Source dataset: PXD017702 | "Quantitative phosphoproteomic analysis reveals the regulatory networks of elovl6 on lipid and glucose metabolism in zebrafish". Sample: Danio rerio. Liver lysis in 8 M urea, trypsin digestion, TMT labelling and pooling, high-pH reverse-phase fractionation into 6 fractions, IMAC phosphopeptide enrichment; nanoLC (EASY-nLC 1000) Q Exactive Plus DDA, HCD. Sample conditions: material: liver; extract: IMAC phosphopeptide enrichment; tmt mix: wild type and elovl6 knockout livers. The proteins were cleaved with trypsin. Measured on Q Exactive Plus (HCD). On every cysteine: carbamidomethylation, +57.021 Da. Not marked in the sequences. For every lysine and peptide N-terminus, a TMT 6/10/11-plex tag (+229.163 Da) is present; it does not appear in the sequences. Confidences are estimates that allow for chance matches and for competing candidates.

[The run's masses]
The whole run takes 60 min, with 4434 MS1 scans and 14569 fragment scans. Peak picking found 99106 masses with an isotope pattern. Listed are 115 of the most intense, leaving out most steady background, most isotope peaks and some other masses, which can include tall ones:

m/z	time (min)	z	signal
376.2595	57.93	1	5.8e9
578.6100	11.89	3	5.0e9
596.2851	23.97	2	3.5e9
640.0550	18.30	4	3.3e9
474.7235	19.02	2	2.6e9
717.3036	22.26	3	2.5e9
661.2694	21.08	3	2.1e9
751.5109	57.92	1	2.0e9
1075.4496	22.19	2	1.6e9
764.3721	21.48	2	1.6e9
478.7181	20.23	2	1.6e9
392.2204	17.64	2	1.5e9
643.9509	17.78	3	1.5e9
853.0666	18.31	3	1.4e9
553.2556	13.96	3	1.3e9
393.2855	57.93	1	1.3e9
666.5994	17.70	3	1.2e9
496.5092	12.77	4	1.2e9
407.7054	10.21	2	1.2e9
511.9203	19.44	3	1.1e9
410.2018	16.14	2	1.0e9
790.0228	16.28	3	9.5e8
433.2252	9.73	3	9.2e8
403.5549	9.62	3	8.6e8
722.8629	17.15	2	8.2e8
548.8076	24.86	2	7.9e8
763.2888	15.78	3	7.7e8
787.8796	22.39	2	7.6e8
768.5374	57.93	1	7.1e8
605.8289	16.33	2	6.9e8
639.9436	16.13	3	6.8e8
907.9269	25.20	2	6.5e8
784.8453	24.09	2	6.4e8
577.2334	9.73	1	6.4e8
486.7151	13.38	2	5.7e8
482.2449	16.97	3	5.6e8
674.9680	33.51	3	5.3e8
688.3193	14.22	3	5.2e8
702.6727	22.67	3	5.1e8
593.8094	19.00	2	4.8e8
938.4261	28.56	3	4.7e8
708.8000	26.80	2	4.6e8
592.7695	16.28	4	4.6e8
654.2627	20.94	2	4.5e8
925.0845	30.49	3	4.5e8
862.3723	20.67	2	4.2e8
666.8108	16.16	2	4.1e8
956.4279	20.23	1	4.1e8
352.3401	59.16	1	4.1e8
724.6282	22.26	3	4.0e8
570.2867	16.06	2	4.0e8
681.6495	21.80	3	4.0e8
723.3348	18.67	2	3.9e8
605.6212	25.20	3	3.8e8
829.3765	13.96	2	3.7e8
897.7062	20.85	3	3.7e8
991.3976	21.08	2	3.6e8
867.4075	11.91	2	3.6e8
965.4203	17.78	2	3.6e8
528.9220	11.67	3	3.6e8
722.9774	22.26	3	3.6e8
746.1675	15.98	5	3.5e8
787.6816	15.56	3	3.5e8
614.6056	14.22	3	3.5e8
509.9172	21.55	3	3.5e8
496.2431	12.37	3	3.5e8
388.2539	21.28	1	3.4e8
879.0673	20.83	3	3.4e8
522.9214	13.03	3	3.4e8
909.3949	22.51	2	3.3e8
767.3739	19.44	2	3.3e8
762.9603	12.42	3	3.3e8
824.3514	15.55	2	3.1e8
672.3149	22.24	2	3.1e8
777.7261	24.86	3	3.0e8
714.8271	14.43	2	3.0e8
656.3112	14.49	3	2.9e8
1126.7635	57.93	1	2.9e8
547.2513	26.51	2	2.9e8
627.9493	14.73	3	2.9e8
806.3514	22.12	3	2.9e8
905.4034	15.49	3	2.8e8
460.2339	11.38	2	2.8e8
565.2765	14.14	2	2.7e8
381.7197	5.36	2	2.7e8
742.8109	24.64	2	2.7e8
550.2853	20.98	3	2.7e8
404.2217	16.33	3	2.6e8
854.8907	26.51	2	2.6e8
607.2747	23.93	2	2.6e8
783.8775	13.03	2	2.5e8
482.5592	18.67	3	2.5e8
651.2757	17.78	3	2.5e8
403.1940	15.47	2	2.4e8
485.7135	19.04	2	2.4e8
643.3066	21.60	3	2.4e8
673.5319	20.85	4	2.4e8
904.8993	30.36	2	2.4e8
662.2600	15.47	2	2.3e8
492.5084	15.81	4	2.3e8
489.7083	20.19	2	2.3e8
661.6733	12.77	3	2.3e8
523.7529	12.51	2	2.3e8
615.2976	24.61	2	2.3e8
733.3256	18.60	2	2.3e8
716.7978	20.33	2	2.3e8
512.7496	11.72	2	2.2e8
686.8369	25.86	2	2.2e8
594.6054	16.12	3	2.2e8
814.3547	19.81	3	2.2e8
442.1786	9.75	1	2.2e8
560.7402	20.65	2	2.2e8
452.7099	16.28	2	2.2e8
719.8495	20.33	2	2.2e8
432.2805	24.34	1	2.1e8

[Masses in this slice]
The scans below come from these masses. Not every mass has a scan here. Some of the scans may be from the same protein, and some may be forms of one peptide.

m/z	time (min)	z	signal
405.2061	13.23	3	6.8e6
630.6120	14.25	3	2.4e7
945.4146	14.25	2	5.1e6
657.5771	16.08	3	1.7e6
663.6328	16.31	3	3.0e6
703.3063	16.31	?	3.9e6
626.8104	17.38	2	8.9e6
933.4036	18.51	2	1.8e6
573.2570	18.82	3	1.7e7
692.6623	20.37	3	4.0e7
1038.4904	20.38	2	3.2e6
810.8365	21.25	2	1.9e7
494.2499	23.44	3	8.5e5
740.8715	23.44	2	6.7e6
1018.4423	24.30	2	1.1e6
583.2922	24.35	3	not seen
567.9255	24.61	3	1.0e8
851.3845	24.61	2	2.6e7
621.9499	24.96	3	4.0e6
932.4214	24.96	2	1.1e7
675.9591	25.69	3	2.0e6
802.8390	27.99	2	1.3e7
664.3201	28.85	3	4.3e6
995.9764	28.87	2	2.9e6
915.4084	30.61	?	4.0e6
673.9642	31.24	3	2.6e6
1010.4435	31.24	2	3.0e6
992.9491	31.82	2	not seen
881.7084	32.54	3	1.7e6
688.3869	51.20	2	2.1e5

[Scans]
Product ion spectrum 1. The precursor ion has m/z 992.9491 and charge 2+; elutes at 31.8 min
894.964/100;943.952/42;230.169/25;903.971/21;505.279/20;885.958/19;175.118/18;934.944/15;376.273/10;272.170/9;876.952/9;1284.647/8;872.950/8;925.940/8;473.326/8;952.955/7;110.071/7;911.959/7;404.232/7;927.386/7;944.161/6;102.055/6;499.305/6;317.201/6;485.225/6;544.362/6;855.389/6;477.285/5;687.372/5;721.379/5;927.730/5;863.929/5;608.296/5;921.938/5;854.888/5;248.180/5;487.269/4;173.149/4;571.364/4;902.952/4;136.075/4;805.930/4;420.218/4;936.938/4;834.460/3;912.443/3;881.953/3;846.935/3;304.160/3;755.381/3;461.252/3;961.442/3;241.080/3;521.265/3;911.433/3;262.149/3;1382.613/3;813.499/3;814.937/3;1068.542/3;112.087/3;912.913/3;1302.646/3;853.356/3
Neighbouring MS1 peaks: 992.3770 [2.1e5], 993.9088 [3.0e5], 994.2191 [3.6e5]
Peptide: SSTPS[+79.9663]TNS[+79.9663]ILSTGTSR
Reliability: weak
Next best: SSTPS[+79.9663]T[+79.9663]NSILSTGTSR (very weak); SSTPST[+79.9663]NS[+79.9663]ILSTGTSR (very weak)
Localization is not certain.
Ions assigned, taking the likeliest candidate: 112.087 [imm. R-NH3], 175.118 [y1], 230.169 [cleaved tag], 262.149 [y2], 317.201 [b1], 404.232 [b2], 420.218 [y4], 477.285 [a3], 487.269 [b3-H2O], 505.279 [b3], 521.265 [y5], 608.296 [y6], 721.379 [y7], 834.460 [y8], 943.952 [p-H3PO4²⁺], 1382.613 [y13-H3PO4]

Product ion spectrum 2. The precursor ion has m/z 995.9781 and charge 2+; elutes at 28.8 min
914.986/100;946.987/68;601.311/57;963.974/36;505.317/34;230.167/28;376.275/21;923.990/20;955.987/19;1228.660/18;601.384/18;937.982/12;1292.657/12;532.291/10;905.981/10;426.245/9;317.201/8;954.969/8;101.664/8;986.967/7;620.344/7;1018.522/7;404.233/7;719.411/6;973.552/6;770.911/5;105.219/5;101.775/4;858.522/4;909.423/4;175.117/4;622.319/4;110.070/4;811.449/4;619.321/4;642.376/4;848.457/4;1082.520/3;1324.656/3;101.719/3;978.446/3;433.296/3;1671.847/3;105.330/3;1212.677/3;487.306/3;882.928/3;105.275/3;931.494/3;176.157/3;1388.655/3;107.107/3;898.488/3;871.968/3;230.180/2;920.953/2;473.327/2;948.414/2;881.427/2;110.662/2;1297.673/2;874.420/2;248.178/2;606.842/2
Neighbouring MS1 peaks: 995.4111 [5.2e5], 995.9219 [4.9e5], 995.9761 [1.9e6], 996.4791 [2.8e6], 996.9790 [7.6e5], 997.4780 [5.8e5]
Peptide: SSQS[+79.9663]PISM[+15.9949]EVDEK
Reliability: very strong
Ions assigned: 230.167 [cleaved tag], 317.201 [b1], 376.275 [y1], 404.233 [b2], 487.306 [y2-H2O], 505.317 [y2], 532.291 [b3], 601.311 [b4-H3PO4], 620.344 [y3], 719.411 [y4], 811.449 [b6-H3PO4], 848.457 [y5], 881.427 [a6], 898.488 [b7-H3PO4], 909.423 [b6], 931.494 [y6-CH4SO], 946.987 [p-H3PO4²⁺], 963.974 [p-CH4SO²⁺], 978.446 [b7-H2O], 986.967 [p-H2O²⁺], 1018.522 [y7-CH4SO], 1082.520 [y7], 1228.660 [y9-CH4SO], 1292.657 [y9], 1388.655 [b11-H3PO4]

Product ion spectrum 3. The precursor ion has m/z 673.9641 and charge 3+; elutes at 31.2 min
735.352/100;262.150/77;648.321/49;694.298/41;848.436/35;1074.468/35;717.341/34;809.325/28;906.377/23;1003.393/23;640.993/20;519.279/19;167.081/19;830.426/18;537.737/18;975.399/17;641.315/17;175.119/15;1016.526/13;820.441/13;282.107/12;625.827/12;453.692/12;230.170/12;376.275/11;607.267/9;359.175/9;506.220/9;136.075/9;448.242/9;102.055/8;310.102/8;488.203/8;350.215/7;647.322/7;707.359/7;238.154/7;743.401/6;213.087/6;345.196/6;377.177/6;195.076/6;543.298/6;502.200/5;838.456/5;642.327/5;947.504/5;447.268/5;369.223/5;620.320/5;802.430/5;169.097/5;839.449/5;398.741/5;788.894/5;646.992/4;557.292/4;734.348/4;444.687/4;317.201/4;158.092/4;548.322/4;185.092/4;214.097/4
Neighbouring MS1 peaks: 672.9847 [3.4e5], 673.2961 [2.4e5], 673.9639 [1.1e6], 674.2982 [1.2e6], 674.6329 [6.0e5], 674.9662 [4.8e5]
Peptide: SMAESIVS[+79.9663]PDSTEDSR
Reliability: very strong
Ions assigned: 102.055 [imm. E], 158.092 [y1-NH3], 175.119 [y1], 185.092 [int(PD-CO)], 213.087 [int(PD)], 230.170 [cleaved tag], 262.150 [y2], 317.201 [b1], 377.177 [y3], 444.687 [y8-H2O²⁺], 448.242 [b2], 453.692 [y8²⁺], 506.220 [y4], 519.279 [b3], 537.737 [y10-H3PO4²⁺], 607.267 [y5], 648.321 [b4], 694.298 [y6], 707.359 [a5], 717.341 [b5-H2O], 735.352 [b5], 809.325 [y7], 820.441 [a6], 830.426 [b6-H2O], 848.436 [b6], 906.377 [y8], 947.504 [b7], 975.399 [y9-H3PO4], 1016.526 [b8-H3PO4], 1074.468 [y10-H3PO4]

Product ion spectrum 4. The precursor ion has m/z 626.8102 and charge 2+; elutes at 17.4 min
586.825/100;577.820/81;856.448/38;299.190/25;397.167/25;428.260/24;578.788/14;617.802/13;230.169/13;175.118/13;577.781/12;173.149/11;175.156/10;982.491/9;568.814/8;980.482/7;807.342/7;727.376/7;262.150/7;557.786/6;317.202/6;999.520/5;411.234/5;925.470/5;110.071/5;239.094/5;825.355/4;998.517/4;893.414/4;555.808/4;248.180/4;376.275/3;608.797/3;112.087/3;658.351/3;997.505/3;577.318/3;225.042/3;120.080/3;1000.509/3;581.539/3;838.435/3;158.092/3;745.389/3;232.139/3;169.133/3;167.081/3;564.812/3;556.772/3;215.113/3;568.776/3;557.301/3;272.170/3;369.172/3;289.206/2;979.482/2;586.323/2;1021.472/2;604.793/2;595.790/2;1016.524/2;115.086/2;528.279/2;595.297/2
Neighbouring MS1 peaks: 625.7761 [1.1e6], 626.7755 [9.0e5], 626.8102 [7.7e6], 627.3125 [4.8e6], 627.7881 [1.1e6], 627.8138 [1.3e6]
Peptide: S[+79.9663]PTTEPVGR
Reliability: very strong
Ions assigned: 112.087 [imm. R-NH3], 158.092 [y1-NH3], 175.118 [y1], 215.113 [y2-NH3], 230.169 [cleaved tag], 232.139 [y2], 369.172 [a1], 397.167 [b1], 411.234 [y4-NH3], 428.260 [y4], 557.301 [y5], 577.820 [p-H3PO4²⁺], 617.802 [p-H2O²⁺], 658.351 [y6], 727.376 [b5-H3PO4], 807.342 [b5-H2O], 825.355 [b5], 838.435 [y8-H2O], 856.448 [y8], 1021.472 [b7]

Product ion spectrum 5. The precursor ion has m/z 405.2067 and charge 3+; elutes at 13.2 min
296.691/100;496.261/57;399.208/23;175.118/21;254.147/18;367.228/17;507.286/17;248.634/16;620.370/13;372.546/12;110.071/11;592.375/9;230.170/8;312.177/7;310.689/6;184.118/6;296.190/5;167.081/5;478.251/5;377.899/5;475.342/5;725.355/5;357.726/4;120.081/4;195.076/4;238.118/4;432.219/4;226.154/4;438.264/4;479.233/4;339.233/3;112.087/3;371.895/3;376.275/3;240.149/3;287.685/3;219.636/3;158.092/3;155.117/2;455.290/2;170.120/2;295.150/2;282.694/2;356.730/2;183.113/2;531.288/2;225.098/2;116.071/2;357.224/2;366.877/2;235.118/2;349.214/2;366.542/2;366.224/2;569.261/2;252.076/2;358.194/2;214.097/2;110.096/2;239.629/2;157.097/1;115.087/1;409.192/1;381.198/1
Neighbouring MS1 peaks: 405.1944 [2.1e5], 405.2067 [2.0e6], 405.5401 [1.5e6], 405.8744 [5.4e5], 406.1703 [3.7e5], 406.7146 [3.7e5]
Peptide: HAS[+79.9663]LPSHR
Reliability: very strong
Ions assigned: 110.071 [imm. H], 112.087 [imm. R-NH3], 158.092 [y1-NH3], 175.118 [y1], 184.118 [b1²⁺], 219.636 [b2²⁺], 225.098 [int(SH)], 230.170 [cleaved tag], 239.629 [y4-H2O²⁺], 248.634 [y4²⁺], 254.147 [b3-H3PO4²⁺], 295.150 [y2-NH3], 310.689 [b4-H3PO4²⁺], 312.177 [y2], 339.233 [a1], 367.228 [b1], 372.546 [p-H3PO4³⁺], 381.198 [y3-H2O], 399.208 [y3], 438.264 [b2], 478.251 [y4-H2O], 479.233 [y4-NH3], 496.261 [y4], 507.286 [b3-H3PO4], 620.370 [b4-H3PO4]

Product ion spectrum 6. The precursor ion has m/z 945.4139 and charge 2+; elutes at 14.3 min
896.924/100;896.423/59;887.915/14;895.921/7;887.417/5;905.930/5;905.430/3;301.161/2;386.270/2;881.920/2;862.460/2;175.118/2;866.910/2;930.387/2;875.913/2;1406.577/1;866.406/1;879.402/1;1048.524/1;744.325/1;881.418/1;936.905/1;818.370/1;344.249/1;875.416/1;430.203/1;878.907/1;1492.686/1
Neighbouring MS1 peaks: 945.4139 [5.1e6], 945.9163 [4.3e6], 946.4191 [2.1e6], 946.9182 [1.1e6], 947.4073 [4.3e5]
Peptide: RSPYEGEGQEEGS[+79.9663]R
Reliability: strong
Ions assigned: 175.118 [y1], 301.161 [y3-H3PO4], 386.270 [b1], 430.203 [y4-H3PO4], 744.325 [y7-H3PO4], 862.460 [b5], 896.423 [p-H3PO4²⁺], 896.924 [p-H3PO4²⁺ iso1], 930.387 [y9-H3PO4], 936.905 [p-NH3²⁺], 1048.524 [b7], 1406.577 [y13-H3PO4]

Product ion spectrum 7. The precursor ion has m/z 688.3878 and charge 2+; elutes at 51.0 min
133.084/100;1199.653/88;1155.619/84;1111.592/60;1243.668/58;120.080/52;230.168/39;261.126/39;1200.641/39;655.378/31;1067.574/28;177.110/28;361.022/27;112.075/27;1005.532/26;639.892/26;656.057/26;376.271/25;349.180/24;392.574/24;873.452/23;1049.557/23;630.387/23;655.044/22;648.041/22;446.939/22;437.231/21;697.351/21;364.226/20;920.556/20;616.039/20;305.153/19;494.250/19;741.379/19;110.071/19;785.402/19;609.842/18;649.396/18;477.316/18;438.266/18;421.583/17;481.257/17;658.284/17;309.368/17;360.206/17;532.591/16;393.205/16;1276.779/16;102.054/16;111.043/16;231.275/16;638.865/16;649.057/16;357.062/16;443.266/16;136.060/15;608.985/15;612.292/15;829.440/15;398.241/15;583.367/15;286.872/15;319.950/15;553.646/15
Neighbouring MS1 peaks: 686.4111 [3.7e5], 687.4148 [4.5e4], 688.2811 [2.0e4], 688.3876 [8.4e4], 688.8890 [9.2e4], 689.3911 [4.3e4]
Peptide: none found

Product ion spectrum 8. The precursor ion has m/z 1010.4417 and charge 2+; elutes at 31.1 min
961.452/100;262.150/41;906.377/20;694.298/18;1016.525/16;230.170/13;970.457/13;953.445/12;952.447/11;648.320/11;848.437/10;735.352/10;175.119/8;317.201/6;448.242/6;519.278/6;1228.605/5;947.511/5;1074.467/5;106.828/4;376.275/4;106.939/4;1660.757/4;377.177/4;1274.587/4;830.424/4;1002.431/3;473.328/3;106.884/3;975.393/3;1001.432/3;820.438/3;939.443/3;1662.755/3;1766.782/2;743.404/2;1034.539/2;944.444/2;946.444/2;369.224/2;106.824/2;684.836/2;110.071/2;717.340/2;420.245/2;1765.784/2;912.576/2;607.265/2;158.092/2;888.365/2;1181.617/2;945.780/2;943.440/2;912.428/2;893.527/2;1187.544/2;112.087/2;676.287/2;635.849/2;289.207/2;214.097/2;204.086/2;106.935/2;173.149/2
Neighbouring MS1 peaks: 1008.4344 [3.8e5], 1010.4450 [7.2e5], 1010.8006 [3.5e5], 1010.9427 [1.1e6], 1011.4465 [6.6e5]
Same neutral mass as scan 3, in a different charge state and at about the same time. Recurring here: scan 3's b6, b7, y1, y2, y3, y5, y6 and y8.
Peptide: SMAESIVS[+79.9663]PDSTEDSR
Reliability: very strong
Ions assigned: 112.087 [imm. R-NH3], 158.092 [y1-NH3], 175.119 [y1], 230.170 [cleaved tag], 262.150 [y2], 289.207 [a1], 317.201 [b1], 377.177 [y3], 420.245 [a2], 448.242 [b2], 519.278 [b3], 607.265 [y5], 648.320 [b4], 676.287 [y6-H2O], 694.298 [y6], 717.340 [b5-H2O], 735.352 [b5], 820.438 [a6], 830.424 [b6-H2O], 848.437 [b6], 888.365 [y8-H2O], 906.377 [y8], 947.511 [b7], 961.452 [p-H3PO4²⁺], 975.393 [y9-H3PO4], 1001.432 [p-H2O²⁺], 1016.525 [b8-H3PO4], 1074.467 [y10-H3PO4], 1187.544 [y11-H3PO4], 1228.605 [b10-H3PO4], 1274.587 [y12-H3PO4], 1660.757 [b14-H3PO4]

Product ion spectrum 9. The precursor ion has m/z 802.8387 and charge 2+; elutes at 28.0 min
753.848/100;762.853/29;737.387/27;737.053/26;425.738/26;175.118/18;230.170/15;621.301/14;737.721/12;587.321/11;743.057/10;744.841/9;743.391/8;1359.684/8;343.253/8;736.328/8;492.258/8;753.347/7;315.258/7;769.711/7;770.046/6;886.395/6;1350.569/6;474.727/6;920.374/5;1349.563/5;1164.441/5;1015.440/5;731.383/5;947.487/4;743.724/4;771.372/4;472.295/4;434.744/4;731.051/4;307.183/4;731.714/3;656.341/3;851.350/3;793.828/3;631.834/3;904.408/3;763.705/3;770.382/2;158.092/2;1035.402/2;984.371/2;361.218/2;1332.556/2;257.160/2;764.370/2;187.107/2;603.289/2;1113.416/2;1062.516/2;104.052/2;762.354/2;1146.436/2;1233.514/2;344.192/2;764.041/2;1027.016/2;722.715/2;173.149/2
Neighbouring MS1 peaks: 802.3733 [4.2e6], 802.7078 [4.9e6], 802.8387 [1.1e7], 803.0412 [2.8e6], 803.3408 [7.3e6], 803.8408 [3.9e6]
Peptide: IEDS[+79.9663]DDEMSVR
Reliability: very strong
Ions assigned: 104.052 [imm. M], 158.092 [y1-NH3], 175.118 [y1], 187.107 [int(SV)], 230.170 [cleaved tag], 257.160 [y2-NH3], 315.258 [a1], 343.253 [b1], 344.192 [y3-NH3], 361.218 [y3], 472.295 [b2], 492.258 [y4], 587.321 [b3], 603.289 [y5-H2O], 621.301 [y5], 656.341 [b4-H3PO4], 736.328 [y6], 753.848 [p-H3PO4²⁺], 771.372 [b5-H3PO4], 793.828 [p-H2O²⁺], 851.350 [y7], 886.395 [b6-H3PO4], 920.374 [y8-H3PO4], 984.371 [b6], 1015.440 [b7-H3PO4], 1035.402 [y9-H3PO4], 1113.416 [b7], 1164.441 [y10-H3PO4], 1233.514 [b9-H3PO4]

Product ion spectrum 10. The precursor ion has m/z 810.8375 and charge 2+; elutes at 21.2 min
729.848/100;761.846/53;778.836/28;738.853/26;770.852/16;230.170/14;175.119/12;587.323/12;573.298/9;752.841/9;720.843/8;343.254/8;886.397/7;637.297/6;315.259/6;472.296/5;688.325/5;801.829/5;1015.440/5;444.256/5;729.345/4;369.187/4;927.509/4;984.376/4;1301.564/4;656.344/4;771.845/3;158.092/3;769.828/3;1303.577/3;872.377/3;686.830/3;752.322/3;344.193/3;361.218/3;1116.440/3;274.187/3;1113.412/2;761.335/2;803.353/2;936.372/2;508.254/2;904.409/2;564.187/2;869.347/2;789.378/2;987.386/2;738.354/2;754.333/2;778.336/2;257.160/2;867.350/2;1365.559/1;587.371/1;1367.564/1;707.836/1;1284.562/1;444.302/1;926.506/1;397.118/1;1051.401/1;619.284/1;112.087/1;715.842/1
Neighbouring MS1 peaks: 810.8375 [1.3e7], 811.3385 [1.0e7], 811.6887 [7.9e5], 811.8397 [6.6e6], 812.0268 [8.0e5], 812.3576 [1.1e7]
Compared with scan 9, the neutral mass is about 16.00 Da heavier. Shared peaks include scan 9's b1, b2, b3, b6, b7, y1 and y3. Moved by the same mass: scan 9's y4 to 508.254, y5 to 637.297, y6 to 752.322, y7 to 867.350.
Peptide: IEDS[+79.9663]DDEM[+15.9949]SVR
Reliability: very strong
Ions assigned: 112.087 [imm. R-NH3], 158.092 [y1-NH3], 175.119 [y1], 230.170 [cleaved tag], 257.160 [y2-NH3], 274.187 [y2], 315.259 [a1], 343.254 [b1], 344.193 [y3-NH3], 361.218 [y3], 444.256 [y4-CH4SO], 444.302 [a2], 472.296 [b2], 508.254 [y4], 573.298 [y5-CH4SO], 587.323 [b3], 619.284 [y5-H2O], 637.297 [y5], 656.344 [b4-H3PO4], 688.325 [y6-CH4SO], 752.322 [y6], 761.846 [p-H3PO4²⁺], 778.836 [p-CH4SO²⁺], 801.829 [p-H2O²⁺], 803.353 [y7-CH4SO], 867.350 [y7], 869.347 [b5], 886.397 [b6-H3PO4], 936.372 [y8-H3PO4], 984.376 [b6], 1015.440 [b7-H3PO4], 1051.401 [y9-H3PO4], 1113.412 [b7]

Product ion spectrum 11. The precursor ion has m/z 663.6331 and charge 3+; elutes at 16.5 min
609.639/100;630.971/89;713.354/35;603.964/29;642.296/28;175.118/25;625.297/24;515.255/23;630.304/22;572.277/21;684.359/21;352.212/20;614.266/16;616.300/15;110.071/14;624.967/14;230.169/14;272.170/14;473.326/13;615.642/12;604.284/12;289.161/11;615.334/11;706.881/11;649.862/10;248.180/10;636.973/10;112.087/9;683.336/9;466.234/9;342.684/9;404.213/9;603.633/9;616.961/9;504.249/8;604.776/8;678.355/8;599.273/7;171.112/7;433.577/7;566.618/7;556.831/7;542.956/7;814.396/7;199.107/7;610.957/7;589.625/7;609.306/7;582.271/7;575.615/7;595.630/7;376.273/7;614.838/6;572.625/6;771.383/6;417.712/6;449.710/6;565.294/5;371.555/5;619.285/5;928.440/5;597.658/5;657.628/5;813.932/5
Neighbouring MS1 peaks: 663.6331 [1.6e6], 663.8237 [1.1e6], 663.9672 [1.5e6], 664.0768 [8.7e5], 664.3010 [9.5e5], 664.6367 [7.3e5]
Peptide: DRGGS[+79.9663]PPDRTDM[+15.9949]FGR
Reliability: weak
Ions assigned: 112.087 [imm. R-NH3], 175.118 [y1], 230.169 [cleaved tag], 342.684 [b5-H3PO4²⁺], 417.712 [y7-CH4SO²⁺], 449.710 [y7²⁺], 572.277 [y10-CH4SO²⁺], 604.284 [y10²⁺], 615.334 [b4], 630.971 [p-H3PO4³⁺], 642.296 [p-CH4SO³⁺], 657.628 [p-H2O³⁺], 683.336 [b11-H3PO4²⁺], 684.359 [b5-H3PO4]

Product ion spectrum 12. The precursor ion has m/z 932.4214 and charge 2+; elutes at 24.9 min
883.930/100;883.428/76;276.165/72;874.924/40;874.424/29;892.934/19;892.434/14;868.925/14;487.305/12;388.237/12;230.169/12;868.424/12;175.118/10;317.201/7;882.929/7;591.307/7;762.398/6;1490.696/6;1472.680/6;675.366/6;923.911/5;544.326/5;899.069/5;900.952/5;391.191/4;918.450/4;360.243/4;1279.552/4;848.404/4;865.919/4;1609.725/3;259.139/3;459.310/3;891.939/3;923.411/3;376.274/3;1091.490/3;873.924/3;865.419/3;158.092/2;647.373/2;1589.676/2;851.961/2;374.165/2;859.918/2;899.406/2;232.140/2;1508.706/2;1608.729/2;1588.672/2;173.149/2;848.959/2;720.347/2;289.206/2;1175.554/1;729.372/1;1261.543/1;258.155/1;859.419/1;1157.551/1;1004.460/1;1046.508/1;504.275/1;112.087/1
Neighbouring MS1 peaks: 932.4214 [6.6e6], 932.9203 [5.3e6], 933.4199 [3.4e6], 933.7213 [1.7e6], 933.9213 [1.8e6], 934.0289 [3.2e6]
Peptide: SAVGMSSS[+79.9663]QESIDTR
Reliability: weak
Next best: SAVGMSS[+79.9663]SQESIDTR (weak)
Localization is not certain.
Ions assigned, taking the likeliest candidate: 112.087 [imm. R-NH3], 158.092 [y1-NH3], 175.118 [y1], 230.169 [cleaved tag], 258.155 [y2-H2O], 259.139 [y2-NH3], 276.165 [y2], 289.206 [a1], 317.201 [b1], 360.243 [a2], 374.165 [y3-NH3], 388.237 [b2], 391.191 [y3], 459.310 [a3], 487.305 [b3], 504.275 [y4], 544.326 [b4], 591.307 [y5], 647.373 [a5], 675.366 [b5], 720.347 [y6], 762.398 [b6], 848.404 [y7], 883.428 [p-H3PO4²⁺], 883.930 [p-H3PO4²⁺ iso1], 918.450 [b8-H3PO4], 923.411 [p-H2O²⁺], 923.911 [p-NH3²⁺], 1004.460 [y9-H3PO4], 1046.508 [b9-H3PO4], 1091.490 [y10-H3PO4], 1175.554 [b10-H3PO4], 1279.552 [y12-H3PO4], 1490.696 [b13-H3PO4], 1588.672 [b13], 1589.676 [b13 iso1]

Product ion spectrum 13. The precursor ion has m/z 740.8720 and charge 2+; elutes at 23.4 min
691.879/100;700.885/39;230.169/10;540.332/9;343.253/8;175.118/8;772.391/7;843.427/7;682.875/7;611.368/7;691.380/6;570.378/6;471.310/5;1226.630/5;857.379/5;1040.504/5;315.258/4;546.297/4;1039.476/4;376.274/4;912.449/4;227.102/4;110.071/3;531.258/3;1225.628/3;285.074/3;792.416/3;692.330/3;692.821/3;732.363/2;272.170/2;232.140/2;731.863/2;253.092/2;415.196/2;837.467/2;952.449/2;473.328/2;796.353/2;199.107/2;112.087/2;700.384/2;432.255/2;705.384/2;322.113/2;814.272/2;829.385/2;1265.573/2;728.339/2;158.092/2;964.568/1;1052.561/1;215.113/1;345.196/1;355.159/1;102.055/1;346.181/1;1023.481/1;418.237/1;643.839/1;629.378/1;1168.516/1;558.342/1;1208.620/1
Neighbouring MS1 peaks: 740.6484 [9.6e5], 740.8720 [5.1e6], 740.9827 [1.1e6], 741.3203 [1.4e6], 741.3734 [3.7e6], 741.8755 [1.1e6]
Peptide: LQS[+79.9663]APEQSVGR
Reliability: very strong
Ions assigned: 102.055 [imm. E], 112.087 [imm. R-NH3], 158.092 [y1-NH3], 175.118 [y1], 199.107 [int(PE-CO)], 215.113 [y2-NH3], 227.102 [int(PE)], 230.169 [cleaved tag], 232.140 [y2], 315.258 [a1], 343.253 [b1], 355.159 [int(PEQ)], 418.237 [y4], 471.310 [b2], 540.332 [b3-H3PO4], 546.297 [y5], 611.368 [b4-H3PO4], 691.879 [p-H3PO4²⁺], 731.863 [p-H2O²⁺], 732.363 [p-H2O²⁺ iso1], 772.391 [y7], 837.467 [b6-H3PO4], 843.427 [y8], 912.449 [y9-H3PO4], 1040.504 [y10-H3PO4], 1052.561 [b8-H3PO4]

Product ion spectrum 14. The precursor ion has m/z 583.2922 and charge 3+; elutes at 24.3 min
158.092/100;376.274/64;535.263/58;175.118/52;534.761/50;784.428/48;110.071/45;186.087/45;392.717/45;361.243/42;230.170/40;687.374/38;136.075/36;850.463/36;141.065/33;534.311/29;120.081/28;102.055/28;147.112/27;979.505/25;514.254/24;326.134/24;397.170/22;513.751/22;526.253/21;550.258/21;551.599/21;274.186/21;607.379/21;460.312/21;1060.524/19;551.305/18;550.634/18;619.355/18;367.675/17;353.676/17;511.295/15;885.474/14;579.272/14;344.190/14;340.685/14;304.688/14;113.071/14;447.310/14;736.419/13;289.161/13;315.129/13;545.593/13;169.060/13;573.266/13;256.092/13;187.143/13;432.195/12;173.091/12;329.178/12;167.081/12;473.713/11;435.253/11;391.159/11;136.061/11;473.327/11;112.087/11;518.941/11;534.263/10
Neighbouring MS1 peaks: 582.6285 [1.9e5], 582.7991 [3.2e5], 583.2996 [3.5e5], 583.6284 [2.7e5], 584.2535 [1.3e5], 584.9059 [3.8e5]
Peptide: S[+79.9663]ISHETPPSLQSR
Reliability: strong
Ions assigned: 102.055 [imm. E], 110.071 [imm. H], 112.087 [imm. R-NH3], 158.092 [y1-NH3], 175.118 [y1], 230.170 [cleaved tag], 329.178 [int(SLQ)], 344.190 [y6²⁺], 367.675 [b4²⁺], 392.717 [y7²⁺], 397.170 [b1], 432.195 [b5²⁺], 473.713 [b6-H2O²⁺], 550.634 [p-H3PO4³⁺], 579.272 [b3-H2O], 687.374 [y6], 784.428 [y7], 885.474 [y8]

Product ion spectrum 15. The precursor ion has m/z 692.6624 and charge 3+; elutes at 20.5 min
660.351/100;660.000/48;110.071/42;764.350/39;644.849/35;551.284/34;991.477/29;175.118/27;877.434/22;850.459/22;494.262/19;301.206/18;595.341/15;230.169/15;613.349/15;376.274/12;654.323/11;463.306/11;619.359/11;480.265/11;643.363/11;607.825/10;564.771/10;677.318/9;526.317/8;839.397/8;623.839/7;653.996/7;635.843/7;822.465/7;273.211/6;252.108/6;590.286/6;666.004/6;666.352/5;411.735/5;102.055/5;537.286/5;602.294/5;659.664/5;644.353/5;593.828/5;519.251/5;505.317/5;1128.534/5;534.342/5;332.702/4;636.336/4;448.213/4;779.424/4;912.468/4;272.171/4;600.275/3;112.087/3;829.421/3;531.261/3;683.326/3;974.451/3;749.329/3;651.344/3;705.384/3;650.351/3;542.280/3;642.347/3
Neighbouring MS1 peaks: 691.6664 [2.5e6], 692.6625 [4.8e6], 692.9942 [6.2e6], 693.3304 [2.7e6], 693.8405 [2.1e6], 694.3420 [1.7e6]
Peptide: APGASPS[+79.9663]AHNISSAAGTDR
Reliability: strong
Ions assigned: 110.071 [imm. H], 112.087 [imm. R-NH3], 175.118 [y1], 230.169 [cleaved tag], 252.108 [int(HN)], 273.211 [a1], 301.206 [b1], 448.213 [y4], 494.262 [b9-H3PO4²⁺], 519.251 [y5], 526.317 [b4], 551.284 [b10-H3PO4²⁺], 564.771 [y11²⁺], 590.286 [y6], 595.341 [b5-H2O], 600.275 [b10²⁺], 607.825 [b11-H3PO4²⁺], 613.349 [b5], 651.344 [b12-H3PO4²⁺], 660.000 [p-H3PO4³⁺], 677.318 [y7], 683.326 [y14-H3PO4²⁺], 764.350 [y8], 779.424 [b7-H3PO4], 839.397 [y18-H3PO4²⁺], 850.459 [b8-H3PO4], 877.434 [y9], 974.451 [y10-NH3], 991.477 [y10], 1128.534 [y11]

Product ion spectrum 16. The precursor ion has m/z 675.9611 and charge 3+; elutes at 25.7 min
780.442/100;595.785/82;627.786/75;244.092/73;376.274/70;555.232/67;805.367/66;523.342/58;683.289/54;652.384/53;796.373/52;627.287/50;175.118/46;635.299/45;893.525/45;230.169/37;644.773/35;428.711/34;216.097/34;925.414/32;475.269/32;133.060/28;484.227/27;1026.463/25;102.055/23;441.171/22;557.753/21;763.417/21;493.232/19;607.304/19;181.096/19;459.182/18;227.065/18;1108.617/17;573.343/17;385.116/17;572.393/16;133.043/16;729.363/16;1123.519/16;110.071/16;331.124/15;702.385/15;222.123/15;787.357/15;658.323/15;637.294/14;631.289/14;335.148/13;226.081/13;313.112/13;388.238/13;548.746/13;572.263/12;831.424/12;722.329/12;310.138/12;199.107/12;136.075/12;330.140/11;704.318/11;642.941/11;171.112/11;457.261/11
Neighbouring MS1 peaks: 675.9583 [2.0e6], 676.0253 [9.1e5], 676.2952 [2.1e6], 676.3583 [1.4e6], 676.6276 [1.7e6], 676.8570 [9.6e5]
Peptide: SASCST[+79.9663]PTELQGYCR
Reliability: strong
Ions assigned: 102.055 [imm. E], 133.043 [imm. C(cam)], 136.075 [imm. Y], 175.118 [y1], 230.169 [cleaved tag], 335.148 [y2], 388.238 [b2], 457.261 [b3-H2O], 475.269 [b3], 555.232 [y4], 607.304 [a4], 635.299 [b4], 683.289 [y5], 704.318 [b5-H2O], 722.329 [b5], 796.373 [y6], 805.367 [b6-H3PO4], 925.414 [y7], 1026.463 [y8], 1123.519 [y9]

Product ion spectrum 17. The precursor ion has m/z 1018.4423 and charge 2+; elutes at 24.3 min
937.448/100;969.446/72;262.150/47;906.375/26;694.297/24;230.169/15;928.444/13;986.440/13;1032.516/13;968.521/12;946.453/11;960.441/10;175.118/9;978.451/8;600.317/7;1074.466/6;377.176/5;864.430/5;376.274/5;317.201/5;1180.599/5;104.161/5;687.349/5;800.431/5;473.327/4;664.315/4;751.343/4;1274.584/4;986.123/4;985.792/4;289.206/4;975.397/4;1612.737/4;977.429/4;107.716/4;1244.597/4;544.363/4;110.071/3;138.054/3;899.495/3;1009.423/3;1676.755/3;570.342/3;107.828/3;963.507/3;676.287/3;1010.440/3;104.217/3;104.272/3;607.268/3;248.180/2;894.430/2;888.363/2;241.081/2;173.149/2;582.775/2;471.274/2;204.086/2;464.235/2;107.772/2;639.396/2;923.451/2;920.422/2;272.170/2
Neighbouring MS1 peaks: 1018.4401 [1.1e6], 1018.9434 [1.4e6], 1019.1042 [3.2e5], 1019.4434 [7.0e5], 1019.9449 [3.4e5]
Compared with scan 3, this peptide measures about 16.00 Da heavier. The peaks in common include that scan's b1, y1, y2, y3, y5, y6 and y8. Shifted by that mass: that scan's b2 to 464.235, b4 to 664.315, b5 to 751.343, b6 to 864.430.
Peptide: SM[+15.9949]AESIVS[+79.9663]PDSTEDSR
Reliability: very strong
Ions assigned: 175.118 [y1], 230.169 [cleaved tag], 262.150 [y2], 289.206 [a1], 317.201 [b1], 377.176 [y3], 464.235 [b2], 471.274 [b3-CH4SO], 600.317 [b4-CH4SO], 607.268 [y5], 664.315 [b4], 676.287 [y6-H2O], 687.349 [b5-CH4SO], 694.297 [y6], 751.343 [b5], 800.431 [b6-CH4SO], 864.430 [b6], 888.363 [y8-H2O], 899.495 [b7-CH4SO], 906.375 [y8], 969.446 [p-H3PO4²⁺], 975.397 [y9-H3PO4], 986.440 [p-CH4SO²⁺], 1009.423 [p-H2O²⁺], 1032.516 [b8-H3PO4], 1074.466 [y10-H3PO4], 1244.597 [b10-H3PO4], 1274.584 [y12-H3PO4], 1676.755 [b14-H3PO4]

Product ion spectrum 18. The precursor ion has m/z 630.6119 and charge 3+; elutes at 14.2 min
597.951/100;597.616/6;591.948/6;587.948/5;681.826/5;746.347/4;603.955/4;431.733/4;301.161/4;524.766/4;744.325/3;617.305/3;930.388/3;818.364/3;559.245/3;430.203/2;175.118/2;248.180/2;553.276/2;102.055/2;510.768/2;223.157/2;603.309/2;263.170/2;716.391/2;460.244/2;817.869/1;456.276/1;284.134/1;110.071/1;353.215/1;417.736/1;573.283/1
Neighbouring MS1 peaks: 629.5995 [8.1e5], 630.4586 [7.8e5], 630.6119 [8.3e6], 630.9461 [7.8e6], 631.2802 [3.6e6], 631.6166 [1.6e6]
Peptide: RSPYEGEGQEEGS[+79.9663]R
Reliability: very strong
Ions assigned: 102.055 [imm. E], 175.118 [y1], 301.161 [y3-H3PO4], 430.203 [y4-H3PO4], 431.733 [b5²⁺], 456.276 [b2-NH3], 460.244 [b6²⁺], 524.766 [b7²⁺], 553.276 [b8²⁺], 559.245 [y5-H3PO4], 597.951 [p-H3PO4³⁺], 617.305 [b9²⁺], 681.826 [b10²⁺], 716.391 [b4-NH3], 744.325 [y7-H3PO4], 746.347 [b11²⁺], 930.388 [y9-H3PO4]

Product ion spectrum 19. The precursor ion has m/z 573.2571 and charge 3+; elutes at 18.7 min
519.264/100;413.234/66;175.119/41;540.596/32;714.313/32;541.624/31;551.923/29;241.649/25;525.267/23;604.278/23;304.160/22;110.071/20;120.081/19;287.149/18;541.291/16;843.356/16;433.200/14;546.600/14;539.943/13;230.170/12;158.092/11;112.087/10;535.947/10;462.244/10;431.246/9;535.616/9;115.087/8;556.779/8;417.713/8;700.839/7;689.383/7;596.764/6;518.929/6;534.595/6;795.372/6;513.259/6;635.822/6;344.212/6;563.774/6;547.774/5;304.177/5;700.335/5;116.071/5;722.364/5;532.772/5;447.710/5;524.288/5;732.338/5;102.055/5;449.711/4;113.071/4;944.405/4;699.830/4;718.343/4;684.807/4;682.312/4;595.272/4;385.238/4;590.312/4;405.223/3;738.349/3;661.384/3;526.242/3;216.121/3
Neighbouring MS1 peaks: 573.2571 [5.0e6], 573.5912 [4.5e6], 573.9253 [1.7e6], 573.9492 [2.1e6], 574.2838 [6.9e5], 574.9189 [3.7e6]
Peptide: GGS[+79.9663]PPDRTDM[+15.9949]FGR
Reliability: strong
Ions assigned: 112.087 [imm. R-NH3], 120.081 [imm. F], 158.092 [y1-NH3], 175.119 [y1], 230.170 [cleaved tag], 344.212 [b2], 413.234 [b3-H3PO4], 417.713 [y7-CH4SO²⁺], 449.711 [y7²⁺], 462.244 [y4-CH4SO], 526.242 [y4], 540.596 [p-H3PO4³⁺], 547.774 [b9-H3PO4²⁺], 551.923 [p-CH4SO³⁺], 595.272 [y10-H2O²⁺], 596.764 [b9²⁺], 604.278 [y10²⁺], 682.312 [int(PPDRTD)], 722.364 [b6-H3PO4]

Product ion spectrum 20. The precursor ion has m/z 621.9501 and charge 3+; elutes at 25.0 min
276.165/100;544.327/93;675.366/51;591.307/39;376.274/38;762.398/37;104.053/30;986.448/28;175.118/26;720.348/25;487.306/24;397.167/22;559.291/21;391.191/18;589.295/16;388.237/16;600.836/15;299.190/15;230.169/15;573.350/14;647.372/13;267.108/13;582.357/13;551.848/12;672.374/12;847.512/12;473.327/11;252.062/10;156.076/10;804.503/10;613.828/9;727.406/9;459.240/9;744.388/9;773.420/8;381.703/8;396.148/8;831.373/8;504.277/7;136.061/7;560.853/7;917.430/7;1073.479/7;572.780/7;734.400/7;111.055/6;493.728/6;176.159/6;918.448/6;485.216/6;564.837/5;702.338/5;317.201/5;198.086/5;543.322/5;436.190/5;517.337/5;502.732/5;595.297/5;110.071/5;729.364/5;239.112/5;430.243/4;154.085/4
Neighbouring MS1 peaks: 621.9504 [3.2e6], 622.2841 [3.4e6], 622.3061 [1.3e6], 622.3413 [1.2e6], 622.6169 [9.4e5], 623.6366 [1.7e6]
Peptide: SAVGMSSS[+79.9663]QESIDTR
Reliability: strong
Next best: SAVGMSS[+79.9663]SQESIDTR (very weak)
Localization is not certain.
Ions assigned, taking the likeliest candidate: 104.053 [imm. M], 175.118 [y1], 230.169 [cleaved tag], 276.165 [y2], 317.201 [b1], 388.237 [b2], 391.191 [y3], 487.306 [b3], 502.732 [y9-H3PO4²⁺], 504.277 [y4], 544.327 [b4], 591.307 [y5], 647.372 [a5], 675.366 [b5], 702.338 [y6-H2O], 720.348 [y6], 734.400 [a6], 744.388 [b6-H2O], 762.398 [b6], 831.373 [y7-NH3], 917.430 [y8-H3PO4], 918.448 [b8-H3PO4]

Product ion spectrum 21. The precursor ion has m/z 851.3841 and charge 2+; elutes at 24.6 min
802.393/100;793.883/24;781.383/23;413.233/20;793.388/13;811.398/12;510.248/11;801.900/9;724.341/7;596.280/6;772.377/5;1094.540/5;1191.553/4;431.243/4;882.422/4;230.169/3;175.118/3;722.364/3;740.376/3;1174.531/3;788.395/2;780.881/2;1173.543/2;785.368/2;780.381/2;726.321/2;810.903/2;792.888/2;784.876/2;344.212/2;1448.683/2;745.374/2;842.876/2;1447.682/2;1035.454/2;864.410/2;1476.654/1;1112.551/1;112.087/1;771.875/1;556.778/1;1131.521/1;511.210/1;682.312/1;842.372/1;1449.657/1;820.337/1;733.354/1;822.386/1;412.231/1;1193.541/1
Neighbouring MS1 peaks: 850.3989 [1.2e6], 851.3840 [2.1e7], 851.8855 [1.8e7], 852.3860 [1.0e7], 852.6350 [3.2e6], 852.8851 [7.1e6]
Relative to scan 19, the neutral mass is about 16.00 Da lighter. Recurring here: that scan's b2 and y1. Shifted by that mass, divided by the ion's charge: scan 19's y4 to 510.248, y10²⁺ to 596.280.
Peptide: GGS[+79.9663]PPDRTDMFGR
Reliability: very strong
Ions assigned: 112.087 [imm. R-NH3], 175.118 [y1], 230.169 [cleaved tag], 344.212 [b2], 413.233 [b3-H3PO4], 510.248 [y4], 511.210 [b3], 596.280 [y10²⁺], 682.312 [int(PPDRTD)], 722.364 [b6-H3PO4], 726.321 [y6], 802.393 [p-H3PO4²⁺], 820.337 [b6], 842.372 [p-H2O²⁺], 842.876 [p-NH3²⁺], 864.410 [y7-H2O], 882.422 [y7], 1094.540 [b9-H3PO4], 1173.543 [y10-H2O], 1191.553 [y10]

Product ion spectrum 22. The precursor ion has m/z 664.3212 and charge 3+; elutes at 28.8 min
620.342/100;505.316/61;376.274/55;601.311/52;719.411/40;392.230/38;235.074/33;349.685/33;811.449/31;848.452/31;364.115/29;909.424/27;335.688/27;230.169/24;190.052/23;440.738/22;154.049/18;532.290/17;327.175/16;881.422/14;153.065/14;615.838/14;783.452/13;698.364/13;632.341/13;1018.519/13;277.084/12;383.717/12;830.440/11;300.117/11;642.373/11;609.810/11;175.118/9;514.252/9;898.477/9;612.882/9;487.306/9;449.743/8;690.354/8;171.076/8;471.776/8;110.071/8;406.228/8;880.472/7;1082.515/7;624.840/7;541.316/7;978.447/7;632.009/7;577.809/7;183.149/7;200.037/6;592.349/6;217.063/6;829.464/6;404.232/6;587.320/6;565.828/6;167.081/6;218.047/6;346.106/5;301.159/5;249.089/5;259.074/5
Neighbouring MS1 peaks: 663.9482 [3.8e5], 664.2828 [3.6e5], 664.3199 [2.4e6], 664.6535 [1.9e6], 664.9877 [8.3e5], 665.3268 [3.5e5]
The same neutral mass as scan 2, at another charge and at about the same time. Recurring here: scan 2's b3, b6, y1, y2, y3, y4, y5 and y7.
Peptide: SSQS[+79.9663]PISM[+15.9949]EVDEK
Reliability: very strong
Ions assigned: 217.063 [int(SM[+15.9949]-H2O)], 230.169 [cleaved tag], 235.074 [int(SM[+15.9949])], 249.089 [int(M[+15.9949]E-CO)], 259.074 [int(M[+15.9949]E-H2O)], 277.084 [int(M[+15.9949]E)], 346.106 [int(SM[+15.9949]E-H2O)], 364.115 [int(SM[+15.9949]E)], 376.274 [y1], 404.232 [b2], 487.306 [y2-H2O], 505.316 [y2], 532.290 [b3], 601.311 [b4-H3PO4], 620.342 [y3], 698.364 [b5-H3PO4], 719.411 [y4], 811.449 [b6-H3PO4], 830.440 [y5-H2O], 848.452 [y5], 898.477 [b7-H3PO4], 909.424 [b6], 978.447 [b7-H2O], 1018.519 [y7-CH4SO], 1082.515 [y7]

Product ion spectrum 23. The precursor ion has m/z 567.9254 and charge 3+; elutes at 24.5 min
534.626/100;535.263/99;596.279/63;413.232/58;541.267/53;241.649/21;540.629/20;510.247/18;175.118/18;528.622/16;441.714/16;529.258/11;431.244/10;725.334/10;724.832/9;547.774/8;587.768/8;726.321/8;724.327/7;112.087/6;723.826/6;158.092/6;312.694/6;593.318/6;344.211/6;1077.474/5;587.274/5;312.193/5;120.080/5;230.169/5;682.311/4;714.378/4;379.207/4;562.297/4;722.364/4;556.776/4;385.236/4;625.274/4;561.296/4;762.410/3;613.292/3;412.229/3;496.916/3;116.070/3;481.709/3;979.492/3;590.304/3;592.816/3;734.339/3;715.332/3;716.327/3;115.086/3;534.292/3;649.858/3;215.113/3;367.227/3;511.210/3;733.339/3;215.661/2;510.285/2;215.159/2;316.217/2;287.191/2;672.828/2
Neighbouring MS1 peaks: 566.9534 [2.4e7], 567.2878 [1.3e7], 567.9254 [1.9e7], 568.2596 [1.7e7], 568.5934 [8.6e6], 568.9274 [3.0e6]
Same neutral mass as scan 21, at another charge and at about the same time. Shared peaks include that scan's b2, b3, y1, y4, y6 and y10²⁺.
Peptide: GGS[+79.9663]PPDRTDMFGR
Reliability: very strong
Ions assigned: 112.087 [imm. R-NH3], 120.080 [imm. F], 158.092 [y1-NH3], 175.118 [y1], 215.113 [y2-NH3], 230.169 [cleaved tag], 287.191 [b1], 316.217 [a2], 344.211 [b2], 379.207 [y3], 413.232 [b3-H3PO4], 441.714 [y7²⁺], 510.247 [y4], 510.285 [b4-H3PO4], 511.210 [b3], 535.263 [p-H3PO4³⁺], 547.774 [b9-H3PO4²⁺], 587.274 [y10-H2O²⁺], 596.279 [y10²⁺], 613.292 [b10-H3PO4²⁺], 625.274 [y5], 682.311 [int(PPDRTD)], 715.332 [b12-H3PO4²⁺], 722.364 [b6-H3PO4], 726.321 [y6]

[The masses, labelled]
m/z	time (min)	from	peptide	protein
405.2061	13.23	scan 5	HAS[+79.9663]LPSHR	Caskin-2 isoform X1 (A0AC58J4A0)
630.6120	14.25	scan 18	RSPYEGEGQEEGS[+79.9663]R	mark2b
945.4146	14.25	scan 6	RSPYEGEGQEEGS[+79.9663]R	mark2b
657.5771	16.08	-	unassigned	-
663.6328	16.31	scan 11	DRGGS[+79.9663]PPDRTDM[+15.9949]FGR (uncertain)	arglu1a, if the peptide is right
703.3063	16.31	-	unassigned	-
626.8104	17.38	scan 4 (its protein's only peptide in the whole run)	S[+79.9663]PTTEPVGR	plin1 (rests on one peptide)
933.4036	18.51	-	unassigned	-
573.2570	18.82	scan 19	GGS[+79.9663]PPDRTDM[+15.9949]FGR	arglu1a
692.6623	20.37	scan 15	APGASPS[+79.9663]AHNISSAAGTDR	mark2b
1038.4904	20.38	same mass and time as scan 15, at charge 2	APGASPS[+79.9663]AHNISSAAGTDR	mark2b
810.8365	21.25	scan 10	IEDS[+79.9663]DDEM[+15.9949]SVR	mphosph8
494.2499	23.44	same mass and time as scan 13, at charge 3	LQS[+79.9663]APEQSVGR	Caskin-2 isoform X1 (A0AC58J4A0)
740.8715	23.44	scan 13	LQS[+79.9663]APEQSVGR	Caskin-2 isoform X1 (A0AC58J4A0)
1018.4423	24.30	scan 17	SM[+15.9949]AESIVS[+79.9663]PDSTEDSR	mphosph8
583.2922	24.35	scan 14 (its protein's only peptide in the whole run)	S[+79.9663]ISHETPPSLQSR	RAS guanyl-releasing protein 2 (A0AC58G1U0) (rests on one peptide)
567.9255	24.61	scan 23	GGS[+79.9663]PPDRTDMFGR	arglu1a
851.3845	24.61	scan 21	GGS[+79.9663]PPDRTDMFGR	arglu1a
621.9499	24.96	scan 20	SAVGMSSS[+79.9663]QESIDTR (site uncertain)	Caskin-2 isoform X1 (A0AC58J4A0)
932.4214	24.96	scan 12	SAVGMSSS[+79.9663]QESIDTR (site uncertain)	Caskin-2 isoform X1 (A0AC58J4A0)
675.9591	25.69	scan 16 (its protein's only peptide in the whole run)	SASCST[+79.9663]PTELQGYCR	rflna (rests on one peptide)
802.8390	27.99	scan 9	IEDS[+79.9663]DDEMSVR	mphosph8
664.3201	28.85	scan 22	SSQS[+79.9663]PISM[+15.9949]EVDEK	mphosph8
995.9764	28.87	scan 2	SSQS[+79.9663]PISM[+15.9949]EVDEK	mphosph8
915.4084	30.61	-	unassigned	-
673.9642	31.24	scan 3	SMAESIVS[+79.9663]PDSTEDSR	mphosph8
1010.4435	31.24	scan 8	SMAESIVS[+79.9663]PDSTEDSR	mphosph8
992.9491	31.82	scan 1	SSTPS[+79.9663]TNS[+79.9663]ILSTGTSR (site uncertain)	mark2b
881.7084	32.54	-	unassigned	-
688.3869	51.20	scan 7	unassigned	-

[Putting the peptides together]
- Scans 1, 6, 15 and 18: 3 peptides of MAP/microtubule affinity-regulating kinase 3 (mark2b, A0A8M3BAY8). These scans cover residues 452-467, 542-560 and 633-646 of its 790 residues.
- Scans 2, 3, 8, 9, 10, 17 and 22: 3 peptides of M-phase phosphoprotein 8 (mphosph8, B0S768). These scans cover residues 120-130, 456-468 and 560-575 of its 946 residues.
- Scans 5, 12, 13 and 20: 3 peptides of Caskin-2 isoform X1 (LOC100334642, A0AC58J4A0). These scans cover residues 356-363, 743-757 and 900-910 of its 1285 residues.